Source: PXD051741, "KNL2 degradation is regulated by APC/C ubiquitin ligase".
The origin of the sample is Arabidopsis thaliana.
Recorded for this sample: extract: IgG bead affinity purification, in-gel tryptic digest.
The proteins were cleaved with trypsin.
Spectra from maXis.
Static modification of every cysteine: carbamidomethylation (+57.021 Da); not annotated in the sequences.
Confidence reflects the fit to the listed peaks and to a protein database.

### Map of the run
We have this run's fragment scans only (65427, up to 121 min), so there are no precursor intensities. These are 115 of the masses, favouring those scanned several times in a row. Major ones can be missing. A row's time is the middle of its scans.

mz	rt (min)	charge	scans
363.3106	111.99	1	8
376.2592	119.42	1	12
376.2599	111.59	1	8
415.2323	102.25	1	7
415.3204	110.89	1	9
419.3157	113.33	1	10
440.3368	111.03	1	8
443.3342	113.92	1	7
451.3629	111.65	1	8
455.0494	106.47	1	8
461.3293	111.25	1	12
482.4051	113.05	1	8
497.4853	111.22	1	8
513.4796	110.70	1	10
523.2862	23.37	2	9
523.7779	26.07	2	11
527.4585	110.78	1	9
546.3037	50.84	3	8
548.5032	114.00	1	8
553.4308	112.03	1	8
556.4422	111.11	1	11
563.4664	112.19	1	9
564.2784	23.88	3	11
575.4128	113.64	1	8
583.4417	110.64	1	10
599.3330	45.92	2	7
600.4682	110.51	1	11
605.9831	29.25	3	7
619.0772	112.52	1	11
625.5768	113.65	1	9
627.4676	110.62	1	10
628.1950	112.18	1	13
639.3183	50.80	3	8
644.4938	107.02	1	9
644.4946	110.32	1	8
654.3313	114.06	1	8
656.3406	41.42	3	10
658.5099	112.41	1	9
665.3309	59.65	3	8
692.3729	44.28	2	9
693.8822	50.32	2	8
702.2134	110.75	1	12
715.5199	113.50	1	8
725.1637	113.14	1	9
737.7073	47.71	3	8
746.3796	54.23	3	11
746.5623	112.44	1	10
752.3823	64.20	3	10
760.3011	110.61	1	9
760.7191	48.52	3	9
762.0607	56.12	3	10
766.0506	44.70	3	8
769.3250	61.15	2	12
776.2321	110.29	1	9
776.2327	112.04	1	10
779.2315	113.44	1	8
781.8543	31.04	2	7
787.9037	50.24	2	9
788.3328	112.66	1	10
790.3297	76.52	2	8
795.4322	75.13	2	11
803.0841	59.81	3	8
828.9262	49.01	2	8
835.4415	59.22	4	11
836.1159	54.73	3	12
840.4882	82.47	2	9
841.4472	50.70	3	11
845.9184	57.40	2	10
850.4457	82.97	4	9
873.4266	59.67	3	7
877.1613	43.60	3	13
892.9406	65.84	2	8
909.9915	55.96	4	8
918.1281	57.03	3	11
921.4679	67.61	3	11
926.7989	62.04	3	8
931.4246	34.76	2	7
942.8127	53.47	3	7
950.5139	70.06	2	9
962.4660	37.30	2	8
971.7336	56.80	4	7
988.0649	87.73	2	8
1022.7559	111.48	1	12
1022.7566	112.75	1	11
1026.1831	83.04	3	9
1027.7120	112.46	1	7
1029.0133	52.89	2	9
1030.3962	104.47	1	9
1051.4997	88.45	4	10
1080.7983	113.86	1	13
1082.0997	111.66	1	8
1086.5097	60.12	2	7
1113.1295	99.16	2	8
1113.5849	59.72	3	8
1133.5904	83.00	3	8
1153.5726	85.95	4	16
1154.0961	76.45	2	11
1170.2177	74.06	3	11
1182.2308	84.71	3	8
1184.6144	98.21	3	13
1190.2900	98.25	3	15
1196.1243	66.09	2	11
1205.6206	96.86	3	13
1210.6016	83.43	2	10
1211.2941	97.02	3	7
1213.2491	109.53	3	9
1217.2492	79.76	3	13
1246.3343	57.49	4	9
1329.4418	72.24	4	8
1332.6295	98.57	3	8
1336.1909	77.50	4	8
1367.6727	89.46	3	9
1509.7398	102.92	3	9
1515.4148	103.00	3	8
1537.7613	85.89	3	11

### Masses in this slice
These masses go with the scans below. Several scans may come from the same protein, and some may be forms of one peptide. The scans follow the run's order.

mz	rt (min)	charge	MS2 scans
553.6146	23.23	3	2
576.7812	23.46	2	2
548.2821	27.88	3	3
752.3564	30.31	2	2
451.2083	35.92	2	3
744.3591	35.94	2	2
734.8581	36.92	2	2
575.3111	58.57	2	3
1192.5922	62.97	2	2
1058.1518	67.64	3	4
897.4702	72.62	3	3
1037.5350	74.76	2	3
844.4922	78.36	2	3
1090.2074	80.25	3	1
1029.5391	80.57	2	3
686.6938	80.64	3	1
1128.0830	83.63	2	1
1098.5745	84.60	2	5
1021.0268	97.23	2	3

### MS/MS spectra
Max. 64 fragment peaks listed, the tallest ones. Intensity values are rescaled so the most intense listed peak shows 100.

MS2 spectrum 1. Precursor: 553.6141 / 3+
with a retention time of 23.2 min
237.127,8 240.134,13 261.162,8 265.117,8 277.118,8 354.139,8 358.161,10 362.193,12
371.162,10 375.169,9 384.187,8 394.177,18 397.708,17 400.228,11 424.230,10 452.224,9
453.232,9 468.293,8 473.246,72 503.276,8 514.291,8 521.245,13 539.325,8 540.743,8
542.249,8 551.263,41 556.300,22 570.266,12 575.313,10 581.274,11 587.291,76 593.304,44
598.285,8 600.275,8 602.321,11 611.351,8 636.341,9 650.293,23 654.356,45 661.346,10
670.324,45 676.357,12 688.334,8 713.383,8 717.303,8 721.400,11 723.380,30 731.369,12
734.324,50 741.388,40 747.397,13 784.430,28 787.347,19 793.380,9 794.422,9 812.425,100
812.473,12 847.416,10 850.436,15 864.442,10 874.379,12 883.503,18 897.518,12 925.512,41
Fragment annotation: 473.246 [y4] | 237.127 [y4(2+)] | 587.291 [y5 +N] | 734.324 [y6 +M(ox)] | 847.416 [y7 +L] | 468.293 [b4] | 539.325 [b5 +A] | 654.356 [b6 +D] | 741.388 [b7 +S] | 812.425 [b8 +A] | 925.512 [b9 +L] | 570.266 [y5-NH3] | 670.324 [y6-CH4SO] | 717.303 [y6-NH3] | 261.162 [b5-H2O(2+)] | 636.341 [b6-H2O] | 723.380 [b7-H2O] | 362.193 [b7-H2O(2+)] | 794.422 [b8-H2O] | 397.708 [b8-H2O(2+)] | 784.430 [a8] | 897.518 [a9] | 375.169 [int(LM(ox)N)]
Rank 1: RPITADSALM(ox)NPNSR (0.99)

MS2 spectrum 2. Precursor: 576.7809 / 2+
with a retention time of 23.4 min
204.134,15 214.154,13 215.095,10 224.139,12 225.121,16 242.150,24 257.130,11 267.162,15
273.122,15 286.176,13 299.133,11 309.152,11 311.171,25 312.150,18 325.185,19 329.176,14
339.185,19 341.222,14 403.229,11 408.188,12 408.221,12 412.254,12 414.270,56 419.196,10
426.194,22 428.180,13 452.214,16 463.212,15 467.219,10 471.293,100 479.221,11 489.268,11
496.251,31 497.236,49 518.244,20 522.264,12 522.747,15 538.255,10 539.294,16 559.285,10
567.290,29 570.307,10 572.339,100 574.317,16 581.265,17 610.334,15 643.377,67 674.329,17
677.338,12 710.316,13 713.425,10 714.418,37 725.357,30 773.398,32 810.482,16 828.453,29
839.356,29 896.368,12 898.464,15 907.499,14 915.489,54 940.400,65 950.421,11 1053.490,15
Fragment annotation: 467.219 [y3 +EYR] | 581.265 [y4 +N] | 710.316 [y5 +E] | 839.356 [y6 +E] | 940.400 [y7 +T] | 1053.490 [y8 +L] | 518.244 [y8-H2O(2+)]
Rank 1: VLTEENEYR (0.90)

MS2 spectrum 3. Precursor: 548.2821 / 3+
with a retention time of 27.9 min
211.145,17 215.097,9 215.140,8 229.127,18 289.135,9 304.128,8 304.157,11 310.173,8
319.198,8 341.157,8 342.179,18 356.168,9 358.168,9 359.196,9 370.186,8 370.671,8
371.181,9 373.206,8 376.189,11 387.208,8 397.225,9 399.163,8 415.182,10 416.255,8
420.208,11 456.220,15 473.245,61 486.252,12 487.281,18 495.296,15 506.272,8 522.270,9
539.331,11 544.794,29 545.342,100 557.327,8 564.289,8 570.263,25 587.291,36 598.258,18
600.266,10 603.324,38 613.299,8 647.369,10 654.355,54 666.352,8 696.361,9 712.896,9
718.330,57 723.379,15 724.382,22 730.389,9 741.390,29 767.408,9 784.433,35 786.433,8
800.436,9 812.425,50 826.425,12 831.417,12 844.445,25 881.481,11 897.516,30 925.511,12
Relative to scan 1, this peptide measures about 16.00 Da lighter. Recurring here: scan 1's b5, b6, b7, b8, b9, y4 and y5. Shifted by that mass: scan 1's y6 to 718.330, y7 to 831.417.
Fragment annotation: 376.189 [y3 +NSR] | 473.245 [y4 +P] | 587.291 [y5 +N] | 718.330 [y6 +M] | 831.417 [y7 +L] | 539.331 [b5] | 654.355 [b6 +D] | 741.390 [b7 +S] | 812.425 [b8 +A] | 925.511 [b9 +L] | 456.220 [y4-NH3] | 570.263 [y5-NH3] | 723.379 [b7-H2O] | 784.433 [a8] | 897.516 [a9]
Rank 1: RPITADSALMNPNSR (0.99)

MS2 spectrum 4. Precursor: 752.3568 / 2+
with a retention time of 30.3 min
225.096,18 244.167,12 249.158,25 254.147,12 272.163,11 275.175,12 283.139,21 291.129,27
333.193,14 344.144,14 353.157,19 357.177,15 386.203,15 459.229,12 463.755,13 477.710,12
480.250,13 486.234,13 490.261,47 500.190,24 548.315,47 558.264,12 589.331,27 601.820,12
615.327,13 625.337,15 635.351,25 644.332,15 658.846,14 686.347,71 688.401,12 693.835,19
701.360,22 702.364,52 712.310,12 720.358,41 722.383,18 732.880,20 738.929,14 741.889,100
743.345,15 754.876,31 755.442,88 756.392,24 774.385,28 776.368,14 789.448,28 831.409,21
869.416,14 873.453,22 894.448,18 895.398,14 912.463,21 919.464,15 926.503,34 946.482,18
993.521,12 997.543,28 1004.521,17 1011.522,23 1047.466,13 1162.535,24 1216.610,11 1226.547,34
Fragment annotation: 333.193 [y2 +WK] | 1004.521 [y8] | 225.096 [b2 +SH] | 353.157 [b3 +Q] | 500.190 [b4 +M(ox)] | 720.358 [precursor-CH4SO(2+)] | 743.345 [precursor-H2O(2+)]
Rank 1: SHQM(ox)PEQVAFWK (0.90)
Further peaks fit a co-eluting peptide: EGLGFAHTVVSQQK, 2+, precursor 750.89. Ions: 357.177 [b4] | 490.261 [y4] | 589.331 [y5] | 688.401 [y6] | 789.448 [y7] | 912.463 [b9] | 926.503 [y8] | 997.543 [y9] | 1011.522 [b10]

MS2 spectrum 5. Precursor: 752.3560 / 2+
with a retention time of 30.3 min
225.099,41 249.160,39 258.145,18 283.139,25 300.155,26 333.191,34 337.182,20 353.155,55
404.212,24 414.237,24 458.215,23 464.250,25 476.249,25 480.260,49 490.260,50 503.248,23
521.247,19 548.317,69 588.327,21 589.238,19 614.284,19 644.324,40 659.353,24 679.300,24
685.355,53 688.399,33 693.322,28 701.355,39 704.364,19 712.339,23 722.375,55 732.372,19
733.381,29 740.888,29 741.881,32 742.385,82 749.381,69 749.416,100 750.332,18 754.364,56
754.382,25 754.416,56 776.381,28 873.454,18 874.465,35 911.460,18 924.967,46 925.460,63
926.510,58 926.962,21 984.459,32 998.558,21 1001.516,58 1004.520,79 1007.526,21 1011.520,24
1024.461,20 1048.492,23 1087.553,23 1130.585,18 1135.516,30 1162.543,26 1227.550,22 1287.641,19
Same precursor as scan 4 and at about the same time. The peaks in common include scan 4's b2, b3, y2 and y8.
Fragment annotation: 333.191 [y2 +WK] | 480.260 [y3 +F] | 1004.520 [y8] | 225.099 [b2 +SH] | 353.155 [b3 +Q] | 1024.461 [b9] | 679.300 [b11(2+) +FW] | 1087.553 [y9-CH4SO]
Rank 1: SHQM(ox)PEQVAFWK (0.90)
Further peaks fit a co-eluting peptide: EGLGFAHTVVSQQK, 2+, precursor 750.89. Ions: 300.155 [b3] | 490.260 [y4] | 688.399 [y6] | 712.339 [b7] | 926.510 [y8] | 1011.520 [b10]

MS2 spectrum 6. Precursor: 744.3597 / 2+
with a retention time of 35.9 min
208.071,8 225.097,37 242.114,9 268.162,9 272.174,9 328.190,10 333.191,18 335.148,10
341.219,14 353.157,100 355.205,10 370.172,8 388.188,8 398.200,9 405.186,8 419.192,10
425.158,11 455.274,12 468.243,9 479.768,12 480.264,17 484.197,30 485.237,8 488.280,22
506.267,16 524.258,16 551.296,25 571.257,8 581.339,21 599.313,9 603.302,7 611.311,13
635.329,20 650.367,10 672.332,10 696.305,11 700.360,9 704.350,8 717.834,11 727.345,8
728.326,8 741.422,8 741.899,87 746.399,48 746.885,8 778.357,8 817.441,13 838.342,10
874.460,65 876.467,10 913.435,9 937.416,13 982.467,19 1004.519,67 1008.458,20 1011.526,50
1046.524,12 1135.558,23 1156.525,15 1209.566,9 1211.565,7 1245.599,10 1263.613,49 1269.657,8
Compared with scan 5, this peptide measures about 15.99 Da lighter. Shared peaks include scan 5's b2, b3, y2, y3 and y8. Shifted by that mass: that scan's b9 to 1008.458.
Fragment annotation: 333.191 [y2 +WK] | 480.264 [y3 +F] | 551.296 [y4 +A] | 650.367 [y5 +V] | 1004.519 [y8 +PEQ] | 1135.558 [y9 +M] | 1263.613 [y10 +Q] | 225.097 [b2 +SH] | 353.157 [b3 +Q] | 484.197 [b4 +M] | 838.342 [b7 +PEQ] | 937.416 [b8 +V] | 1008.458 [b9 +A] | 1245.599 [y10-H2O] | 335.148 [b3-H2O] | 672.332 [int(PEQVAF)]
Rank 1: SHQMPEQVAFWK (0.99)

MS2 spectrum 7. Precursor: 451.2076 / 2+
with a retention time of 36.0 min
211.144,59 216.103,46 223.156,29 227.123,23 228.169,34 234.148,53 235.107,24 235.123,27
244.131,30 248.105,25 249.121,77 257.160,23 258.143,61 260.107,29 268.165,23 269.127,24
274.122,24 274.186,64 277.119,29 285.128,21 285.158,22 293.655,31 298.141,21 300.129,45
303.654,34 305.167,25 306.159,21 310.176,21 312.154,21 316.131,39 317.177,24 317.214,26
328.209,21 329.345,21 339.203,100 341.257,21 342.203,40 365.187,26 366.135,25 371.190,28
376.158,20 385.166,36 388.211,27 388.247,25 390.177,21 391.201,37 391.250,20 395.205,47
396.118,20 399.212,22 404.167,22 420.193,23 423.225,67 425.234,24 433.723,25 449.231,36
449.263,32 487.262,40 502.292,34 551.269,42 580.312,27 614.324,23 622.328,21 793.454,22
Fragment annotation: -
Rank 1: no peptide assigned

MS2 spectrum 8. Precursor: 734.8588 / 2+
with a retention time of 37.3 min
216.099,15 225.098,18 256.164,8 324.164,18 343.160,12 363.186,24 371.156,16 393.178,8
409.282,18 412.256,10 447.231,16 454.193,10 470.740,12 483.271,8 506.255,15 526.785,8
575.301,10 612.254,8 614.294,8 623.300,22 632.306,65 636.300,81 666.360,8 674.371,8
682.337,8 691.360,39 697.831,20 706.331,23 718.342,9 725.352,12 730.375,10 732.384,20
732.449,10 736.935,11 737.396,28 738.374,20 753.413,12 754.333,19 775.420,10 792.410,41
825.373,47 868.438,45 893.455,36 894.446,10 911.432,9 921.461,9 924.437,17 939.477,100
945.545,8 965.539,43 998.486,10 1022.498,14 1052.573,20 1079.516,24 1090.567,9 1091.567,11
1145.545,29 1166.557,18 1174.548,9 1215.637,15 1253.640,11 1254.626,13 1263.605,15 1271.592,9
Fragment annotation: 575.301 [y5] | 674.371 [y6 +V] | 775.420 [y7 +T] | 1090.567 [y10 +SDL] | 1253.640 [y11 +Y] | 216.099 [b2 +SQ] | 682.337 [y12-H2O(2+)] | 1091.567 [y10 M+1]
Rank 1: SQYSDLTVVEAEK (0.90)

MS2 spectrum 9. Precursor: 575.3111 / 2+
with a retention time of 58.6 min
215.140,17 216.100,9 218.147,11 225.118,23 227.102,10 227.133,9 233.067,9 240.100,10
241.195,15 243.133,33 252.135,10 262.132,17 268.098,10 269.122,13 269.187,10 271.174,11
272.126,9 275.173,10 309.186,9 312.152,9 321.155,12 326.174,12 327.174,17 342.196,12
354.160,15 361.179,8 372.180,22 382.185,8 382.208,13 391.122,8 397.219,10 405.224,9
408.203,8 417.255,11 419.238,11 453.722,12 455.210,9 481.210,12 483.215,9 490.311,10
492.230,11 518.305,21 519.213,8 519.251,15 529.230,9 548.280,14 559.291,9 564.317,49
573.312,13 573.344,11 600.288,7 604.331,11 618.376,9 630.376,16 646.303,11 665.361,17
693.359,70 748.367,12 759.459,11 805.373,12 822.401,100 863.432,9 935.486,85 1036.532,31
Fragment annotation: 564.317 [y4] | 693.359 [y5 +E] | 822.401 [y6 +E] | 935.486 [y7 +L] | 1036.532 [y8 +T] | 215.140 [b2 +LT] | 805.373 [y6-NH3] | 372.180 [int(LEE)]
Rank 1: LTLEEFLER (0.99)

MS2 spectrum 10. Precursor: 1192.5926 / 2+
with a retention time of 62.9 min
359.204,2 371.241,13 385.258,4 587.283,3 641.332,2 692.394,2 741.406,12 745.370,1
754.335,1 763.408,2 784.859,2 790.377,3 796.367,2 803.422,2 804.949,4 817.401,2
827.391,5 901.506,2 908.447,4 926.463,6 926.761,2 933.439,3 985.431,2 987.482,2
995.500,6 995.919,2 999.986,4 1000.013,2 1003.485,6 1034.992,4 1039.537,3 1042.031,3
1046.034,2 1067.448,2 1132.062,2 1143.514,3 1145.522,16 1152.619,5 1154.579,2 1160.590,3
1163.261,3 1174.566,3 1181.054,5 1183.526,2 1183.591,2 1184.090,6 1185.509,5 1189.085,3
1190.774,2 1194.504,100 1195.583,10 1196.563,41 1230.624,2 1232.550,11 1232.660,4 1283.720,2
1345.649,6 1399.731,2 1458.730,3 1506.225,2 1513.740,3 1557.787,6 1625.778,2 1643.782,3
Fragment annotation: 385.258 [y3 +PLR] | 741.406 [y6 +PMQ] | 1232.550 [y10] | 1345.649 [y11 +I] | 1458.730 [y12 +I] | 1557.787 [y13 +V] | 1042.031 [y18(2+)] | 827.391 [b8] | 926.463 [b9 +V] | 1039.537 [b10 +I] | 1152.619 [b11 +I] | 1643.782 [b15] | 908.447 [b9-H2O] | 1625.778 [b15-H2O] | 1183.591 [precursor-H2O(2+)] | 1184.090 [precursor-NH3(2+)]
Rank 1: ETAPQNSVVIIDMNMPMQPLR (0.90)

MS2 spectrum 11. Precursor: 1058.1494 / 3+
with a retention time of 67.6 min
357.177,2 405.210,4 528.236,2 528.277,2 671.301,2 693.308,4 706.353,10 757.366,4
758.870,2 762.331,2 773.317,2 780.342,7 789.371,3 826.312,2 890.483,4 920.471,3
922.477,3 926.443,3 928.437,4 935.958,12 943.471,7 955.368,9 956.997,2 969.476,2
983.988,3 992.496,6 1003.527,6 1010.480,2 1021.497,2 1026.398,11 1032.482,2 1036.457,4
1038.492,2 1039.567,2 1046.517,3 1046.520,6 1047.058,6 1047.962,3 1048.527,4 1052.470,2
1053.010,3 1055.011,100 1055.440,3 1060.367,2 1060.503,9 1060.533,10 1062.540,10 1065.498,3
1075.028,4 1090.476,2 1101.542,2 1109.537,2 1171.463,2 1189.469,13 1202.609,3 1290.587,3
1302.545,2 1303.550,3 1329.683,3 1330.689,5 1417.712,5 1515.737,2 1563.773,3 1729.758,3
Fragment annotation: 826.312 [y6] | 955.368 [y7 +E] | 1026.398 [y8 +A] | 1189.469 [y9 +Y] | 1302.545 [y10 +I] | 773.317 [y12(2+) +NE] | 1729.758 [y14 +AL] | 1036.457 [y17(2+) +VNE] | 943.471 [b9] | 1101.542 [b11 +SA] | 1171.463 [y9-H2O] | 926.443 [b9-NH3] | 1052.470 [precursor-NH3(3+)] | 1303.550 [y10 M+1]
Rank 1: MVAVQSNNVSAVNEALNEIYAEEEDYDR (0.90)

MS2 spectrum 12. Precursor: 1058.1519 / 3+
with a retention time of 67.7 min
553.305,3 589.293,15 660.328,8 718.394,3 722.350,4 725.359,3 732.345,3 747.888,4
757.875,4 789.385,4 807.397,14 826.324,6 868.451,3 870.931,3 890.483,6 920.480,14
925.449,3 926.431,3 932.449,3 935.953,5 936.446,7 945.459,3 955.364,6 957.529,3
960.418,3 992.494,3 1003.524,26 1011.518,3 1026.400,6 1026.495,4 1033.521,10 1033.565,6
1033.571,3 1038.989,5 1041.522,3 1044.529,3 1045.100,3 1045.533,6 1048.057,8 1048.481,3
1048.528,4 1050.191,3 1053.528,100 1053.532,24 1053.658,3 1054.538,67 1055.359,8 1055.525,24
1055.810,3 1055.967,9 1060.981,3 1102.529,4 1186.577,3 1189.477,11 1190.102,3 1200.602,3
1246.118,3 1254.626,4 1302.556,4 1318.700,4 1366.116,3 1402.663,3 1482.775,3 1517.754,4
The same precursor as scan 11 and at about the same time. Recurring here: that scan's y6, y7, y8, y9 and y10.
Fragment annotation: 826.324 [y6] | 955.364 [y7 +E] | 1026.400 [y8 +A] | 1189.477 [y9 +Y] | 1302.556 [y10 +I] | 1200.602 [b12] | 925.449 [b9-H2O] | 926.431 [b9-NH3]
Rank 1: MVAVQSNNVSAVNEALNEIYAEEEDYDR (0.60)

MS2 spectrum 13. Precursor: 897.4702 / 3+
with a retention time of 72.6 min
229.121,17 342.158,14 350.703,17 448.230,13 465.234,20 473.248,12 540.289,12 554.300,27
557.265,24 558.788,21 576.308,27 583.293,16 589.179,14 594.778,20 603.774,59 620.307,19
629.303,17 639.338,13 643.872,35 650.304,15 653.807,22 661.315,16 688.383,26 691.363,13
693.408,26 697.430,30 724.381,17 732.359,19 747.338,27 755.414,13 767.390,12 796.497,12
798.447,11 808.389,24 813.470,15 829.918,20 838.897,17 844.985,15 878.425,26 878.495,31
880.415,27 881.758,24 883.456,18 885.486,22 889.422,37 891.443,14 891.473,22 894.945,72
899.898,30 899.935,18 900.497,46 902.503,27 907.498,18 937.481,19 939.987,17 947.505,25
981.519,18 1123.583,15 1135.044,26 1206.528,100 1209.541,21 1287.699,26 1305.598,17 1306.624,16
Fragment annotation: 620.307 [y5] | 808.389 [y7 +TS] | 1206.528 [y11] | 603.774 [y11(2+)] | 1305.598 [y12 +V] | 576.308 [b5] | 885.486 [b8-H2O] | 891.473 [precursor-H2O(3+)]
Rank 1: VLYEAITLLGNVVVPEDGTSNPAYR (0.60)

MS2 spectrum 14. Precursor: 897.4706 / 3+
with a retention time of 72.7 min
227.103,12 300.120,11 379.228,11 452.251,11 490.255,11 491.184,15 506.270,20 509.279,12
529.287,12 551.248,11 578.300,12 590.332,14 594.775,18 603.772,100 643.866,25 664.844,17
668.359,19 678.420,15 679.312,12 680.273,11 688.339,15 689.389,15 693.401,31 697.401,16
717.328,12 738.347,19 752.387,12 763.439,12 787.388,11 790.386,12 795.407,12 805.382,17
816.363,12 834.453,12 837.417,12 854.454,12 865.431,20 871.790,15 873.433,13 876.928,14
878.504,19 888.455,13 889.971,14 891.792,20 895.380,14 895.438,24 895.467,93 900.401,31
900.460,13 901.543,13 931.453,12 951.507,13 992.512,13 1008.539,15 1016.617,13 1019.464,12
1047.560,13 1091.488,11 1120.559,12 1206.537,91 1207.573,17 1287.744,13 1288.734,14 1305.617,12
Fragment annotation: 506.270 [y4] | 865.431 [y8] | 1206.537 [y11 +PED] | 603.772 [y11(2+)] | 1305.617 [y12 +V] | 752.387 [y14(2+) +VV] | 689.389 [b6] | 1016.617 [b9 +TLL] | 790.386 [y7-H2O] | 1091.488 [y10-H2O] | 594.775 [y11-H2O(2+)] | 992.512 [y19-H2O(2+)] | 891.792 [precursor-NH3(3+)]
Rank 1: VLYEAITLLGNVVVPEDGTSNPAYR (0.90)

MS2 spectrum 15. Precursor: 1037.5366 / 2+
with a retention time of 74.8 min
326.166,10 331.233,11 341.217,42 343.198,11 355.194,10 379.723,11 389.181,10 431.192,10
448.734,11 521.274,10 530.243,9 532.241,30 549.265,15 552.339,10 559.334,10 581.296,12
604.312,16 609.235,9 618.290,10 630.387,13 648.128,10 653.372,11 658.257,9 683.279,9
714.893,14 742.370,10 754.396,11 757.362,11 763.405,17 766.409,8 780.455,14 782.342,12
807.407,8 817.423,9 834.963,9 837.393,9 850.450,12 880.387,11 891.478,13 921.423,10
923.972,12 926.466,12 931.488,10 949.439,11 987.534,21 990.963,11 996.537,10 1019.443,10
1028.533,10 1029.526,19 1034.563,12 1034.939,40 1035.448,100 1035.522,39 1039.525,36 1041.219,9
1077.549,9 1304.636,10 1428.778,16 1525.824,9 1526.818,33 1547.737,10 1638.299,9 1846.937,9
Fragment annotation: 630.387 [y5] | 1428.778 [y11] | 714.893 [y11(2+)] | 1525.824 [y12 +P] | 763.405 [y12(2+)] | 1846.937 [y15 +GYT] | 923.972 [y15(2+)] | 549.265 [b5] | 754.396 [y12-H2O(2+)] | 431.192 [b4-NH3] | 532.241 [b5-NH3] | 521.274 [a5] | 1028.533 [precursor-H2O(2+)]
Rank 1: QVGYTPDYM(ox)FLLQTILR (0.90)

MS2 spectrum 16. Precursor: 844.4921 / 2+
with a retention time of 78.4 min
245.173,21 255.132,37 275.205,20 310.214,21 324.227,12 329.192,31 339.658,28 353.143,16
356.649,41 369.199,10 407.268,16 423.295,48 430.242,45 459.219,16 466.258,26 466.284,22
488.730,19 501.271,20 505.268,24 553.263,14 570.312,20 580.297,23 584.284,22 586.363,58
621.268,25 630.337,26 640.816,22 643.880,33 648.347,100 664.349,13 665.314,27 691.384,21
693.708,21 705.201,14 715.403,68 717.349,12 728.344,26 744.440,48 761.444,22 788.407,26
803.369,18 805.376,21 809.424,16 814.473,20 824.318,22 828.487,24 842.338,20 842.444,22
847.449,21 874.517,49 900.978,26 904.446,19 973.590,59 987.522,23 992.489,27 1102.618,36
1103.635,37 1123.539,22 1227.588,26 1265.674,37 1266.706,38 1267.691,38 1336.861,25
Fragment annotation: 329.192 [y3 +PGR] | 430.242 [y4 +T] | 501.271 [y5 +A] | 648.347 [y6 +F] | 761.444 [y7 +L] | 874.517 [y8 +L] | 973.590 [y9 +V] | 1102.618 [y10 +E] | 1265.674 [y11 +Y] | 310.214 [b3 +VPI] | 423.295 [b4 +I] | 586.363 [b5 +Y] | 715.403 [b6 +E] | 814.473 [b7 +V] | 630.337 [y6-H2O] | 324.227 [int(PII)] | 505.268 [int(IYEV)]
Rank 1: VPIIYEVLLFATPGR (0.99)

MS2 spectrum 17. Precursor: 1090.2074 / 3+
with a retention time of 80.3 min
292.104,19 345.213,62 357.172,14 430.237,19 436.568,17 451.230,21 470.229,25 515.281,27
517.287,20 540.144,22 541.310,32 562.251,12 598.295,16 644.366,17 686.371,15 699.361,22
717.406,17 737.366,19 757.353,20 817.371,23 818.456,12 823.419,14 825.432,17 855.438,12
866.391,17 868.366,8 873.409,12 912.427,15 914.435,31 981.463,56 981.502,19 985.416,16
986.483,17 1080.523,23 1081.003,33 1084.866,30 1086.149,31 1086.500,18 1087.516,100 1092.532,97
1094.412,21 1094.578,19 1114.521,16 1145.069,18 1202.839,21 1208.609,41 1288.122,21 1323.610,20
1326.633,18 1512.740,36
Fragment annotation: 345.213 [y3 +TPK] | 823.419 [y7] | 981.502 [y9 +SA] | 1094.578 [y10 +L] | 1208.609 [y11 +N] | 470.229 [b5] | 757.353 [b7 +TW] | 1512.740 [b14]
Rank 1: SDGPITWNELISQAYAQSVNLSASDLYTPK (0.90)

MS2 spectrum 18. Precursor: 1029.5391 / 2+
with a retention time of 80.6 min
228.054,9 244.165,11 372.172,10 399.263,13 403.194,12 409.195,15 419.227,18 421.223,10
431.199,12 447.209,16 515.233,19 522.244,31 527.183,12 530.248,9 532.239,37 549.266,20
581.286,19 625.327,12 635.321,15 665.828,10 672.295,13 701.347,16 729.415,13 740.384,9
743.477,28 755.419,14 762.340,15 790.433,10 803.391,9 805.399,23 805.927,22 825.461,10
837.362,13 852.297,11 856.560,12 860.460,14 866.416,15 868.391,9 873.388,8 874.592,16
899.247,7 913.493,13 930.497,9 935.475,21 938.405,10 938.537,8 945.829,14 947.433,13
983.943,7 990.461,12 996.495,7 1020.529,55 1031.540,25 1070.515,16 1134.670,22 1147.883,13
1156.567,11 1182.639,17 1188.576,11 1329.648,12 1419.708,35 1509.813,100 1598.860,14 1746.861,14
Fragment annotation: 743.477 [y6] | 856.560 [y7 +L] | 1134.670 [y9 +MF] | 1509.813 [y12 +PDY] | 805.927 [y13(2+) +T] | 549.266 [b5] | 532.239 [b5-NH3] | 1020.529 [precursor-H2O(2+)]
Rank 1: QVGYTPDYMFLLQTILR (0.90)

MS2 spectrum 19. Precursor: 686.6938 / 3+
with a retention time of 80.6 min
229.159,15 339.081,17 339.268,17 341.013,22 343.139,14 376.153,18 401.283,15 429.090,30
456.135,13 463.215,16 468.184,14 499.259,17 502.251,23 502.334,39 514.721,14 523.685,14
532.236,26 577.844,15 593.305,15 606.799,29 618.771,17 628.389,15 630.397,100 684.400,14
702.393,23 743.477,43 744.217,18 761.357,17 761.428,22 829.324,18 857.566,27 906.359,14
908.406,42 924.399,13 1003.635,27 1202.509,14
Fragment annotation: 401.283 [y3 +ILR] | 502.334 [y4 +T] | 630.397 [y5 +Q] | 743.477 [y6 +L] | 1003.635 [y8 +FL] | 761.357 [b7] | 924.399 [b8 +Y] | 1202.509 [b10 +MF] | 532.236 [b5-NH3] | 376.153 [int(PDY)]
Rank 1: QVGYTPDYMFLLQTILR (0.99)

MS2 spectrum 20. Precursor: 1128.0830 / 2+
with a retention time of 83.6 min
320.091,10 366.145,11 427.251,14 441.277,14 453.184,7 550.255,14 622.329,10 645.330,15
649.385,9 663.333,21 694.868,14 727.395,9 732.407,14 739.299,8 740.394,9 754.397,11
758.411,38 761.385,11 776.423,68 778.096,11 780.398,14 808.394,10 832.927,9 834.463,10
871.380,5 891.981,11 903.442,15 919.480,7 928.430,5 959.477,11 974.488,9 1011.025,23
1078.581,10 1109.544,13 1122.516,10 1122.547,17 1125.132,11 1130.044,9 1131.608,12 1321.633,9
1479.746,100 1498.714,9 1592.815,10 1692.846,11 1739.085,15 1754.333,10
Fragment annotation: 959.477 [y9] | 1122.547 [y10 +Y] | 1479.746 [y13 +PFL] | 1592.815 [y14 +I] | 550.255 [b5] | 663.333 [b6 +I] | 776.423 [b7 +I] | 645.330 [b6-H2O] | 758.411 [b7-H2O]
Rank 1: SSLFDIIPFLYPQQVGDTSK (0.90)

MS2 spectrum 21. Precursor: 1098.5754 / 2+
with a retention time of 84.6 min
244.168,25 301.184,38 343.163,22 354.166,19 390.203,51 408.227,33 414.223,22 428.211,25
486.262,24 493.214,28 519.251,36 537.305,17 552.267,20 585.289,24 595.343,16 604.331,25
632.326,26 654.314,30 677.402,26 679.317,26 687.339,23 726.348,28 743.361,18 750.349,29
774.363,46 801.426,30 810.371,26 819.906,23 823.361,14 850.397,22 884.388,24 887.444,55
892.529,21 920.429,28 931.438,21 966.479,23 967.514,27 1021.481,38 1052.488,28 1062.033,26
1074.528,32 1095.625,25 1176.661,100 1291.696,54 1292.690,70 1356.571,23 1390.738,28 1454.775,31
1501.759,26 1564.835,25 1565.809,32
Fragment annotation: 677.402 [y5] | 1176.661 [y10] | 1291.696 [y11 +D] | 1390.738 [y12 +V] | 1564.835 [y14 +SS] | 390.203 [b3 +FEL] | 519.251 [b4 +E] | 632.326 [b5 +L] | 887.444 [b8-H2O] | 1501.759 [b14-H2O] | 1292.690 [y11 M+1]
Rank 1: FELELSSVDPSTTLLEFLR (0.90)

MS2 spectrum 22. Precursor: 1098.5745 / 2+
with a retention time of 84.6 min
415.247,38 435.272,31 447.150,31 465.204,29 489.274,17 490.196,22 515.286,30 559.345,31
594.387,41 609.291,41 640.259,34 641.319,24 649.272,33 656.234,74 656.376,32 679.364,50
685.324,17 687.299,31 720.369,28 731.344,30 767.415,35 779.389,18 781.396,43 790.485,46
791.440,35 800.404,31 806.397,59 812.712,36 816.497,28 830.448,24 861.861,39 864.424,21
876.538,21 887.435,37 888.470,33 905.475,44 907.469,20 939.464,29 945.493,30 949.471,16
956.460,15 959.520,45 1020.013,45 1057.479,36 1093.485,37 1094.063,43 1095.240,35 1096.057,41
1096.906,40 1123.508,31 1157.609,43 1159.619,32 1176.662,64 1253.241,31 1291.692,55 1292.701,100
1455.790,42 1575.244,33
Fragment annotation: 435.272 [y3 +FLR] | 790.485 [y6 +LLE] | 1176.662 [y10] | 1291.692 [y11 +D] | 806.397 [b7] | 905.475 [b8 +V] | 830.448 [y15-H2O(2+)]
Rank 1: FELELSSVDPSTTLLEFLR (0.90)

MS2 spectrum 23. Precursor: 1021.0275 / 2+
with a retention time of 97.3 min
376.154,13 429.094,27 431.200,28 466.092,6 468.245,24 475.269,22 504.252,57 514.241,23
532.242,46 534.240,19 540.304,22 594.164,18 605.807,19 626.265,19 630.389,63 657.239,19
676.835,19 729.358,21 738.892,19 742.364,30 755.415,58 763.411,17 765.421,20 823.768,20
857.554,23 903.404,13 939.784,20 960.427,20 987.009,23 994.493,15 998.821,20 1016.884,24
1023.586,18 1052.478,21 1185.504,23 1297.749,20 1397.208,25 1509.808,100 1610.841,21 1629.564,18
Fragment annotation: 630.389 [y5] | 1297.749 [y10] | 1509.808 [y12 +PD] | 755.415 [y12(2+)] | 1610.841 [y13 +T] | 431.200 [b4] | 532.242 [b5 +T] | 1185.504 [b10] | 514.241 [b5-H2O] | 376.154 [int(PDY)]
Rank 1: (pyro)-QVGYTPDYMFLLQTILR (0.90)

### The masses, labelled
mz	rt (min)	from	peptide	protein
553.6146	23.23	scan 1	RPITADSALM(ox)NPNSR	CHC1
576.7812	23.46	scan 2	VLTEENEYR	CHC1
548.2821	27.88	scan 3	RPITADSALMNPNSR	CHC1
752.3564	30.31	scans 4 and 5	SHQM(ox)PEQVAFWK	CHC1
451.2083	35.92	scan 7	unknown	-
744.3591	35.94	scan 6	SHQMPEQVAFWK	CHC1
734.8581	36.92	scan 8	SQYSDLTVVEAEK	AAO2
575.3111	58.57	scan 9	LTLEEFLER	AAO2
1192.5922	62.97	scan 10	ETAPQNSVVIIDMNMPMQPLR	CHC1
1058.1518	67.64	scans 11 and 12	MVAVQSNNVSAVNEALNEIYAEEEDYDR	CHC1
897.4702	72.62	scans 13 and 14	VLYEAITLLGNVVVPEDGTSNPAYR	AAO2
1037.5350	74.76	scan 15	QVGYTPDYM(ox)FLLQTILR	CHC1
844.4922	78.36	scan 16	VPIIYEVLLFATPGR	AAO2
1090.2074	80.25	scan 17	SDGPITWNELISQAYAQSVNLSASDLYTPK	AAO2
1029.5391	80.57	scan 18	QVGYTPDYMFLLQTILR	CHC1
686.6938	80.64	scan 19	QVGYTPDYMFLLQTILR	CHC1
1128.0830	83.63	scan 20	SSLFDIIPFLYPQQVGDTSK	AAO2
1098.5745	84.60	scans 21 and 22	FELELSSVDPSTTLLEFLR	AAO2
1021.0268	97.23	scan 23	(pyro)-QVGYTPDYMFLLQTILR	CHC1

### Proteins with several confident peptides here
- Scans 1, 2, 3, 4, 5, 6, 10, 11, 15, 18, 19 and 23: 6 peptides of Clathrin heavy chain 1 (CHC1, Q0WNJ6). These scans cover residues 43-78, 107-118, 520-536, 973-981 and 1466-1493 of its 1705 residues. Scan 12 may belong here too.
- Scans 8, 9, 14, 16, 17, 20, 21 and 22: 7 peptides of Indole-3-acetaldehyde oxidase (AAO2, Q7G192). These scans cover residues 12-30, 133-145, 377-385, 476-500, 693-712, 995-1009 and 1105-1134 of its 1321 residues. Scan 13 may belong here too.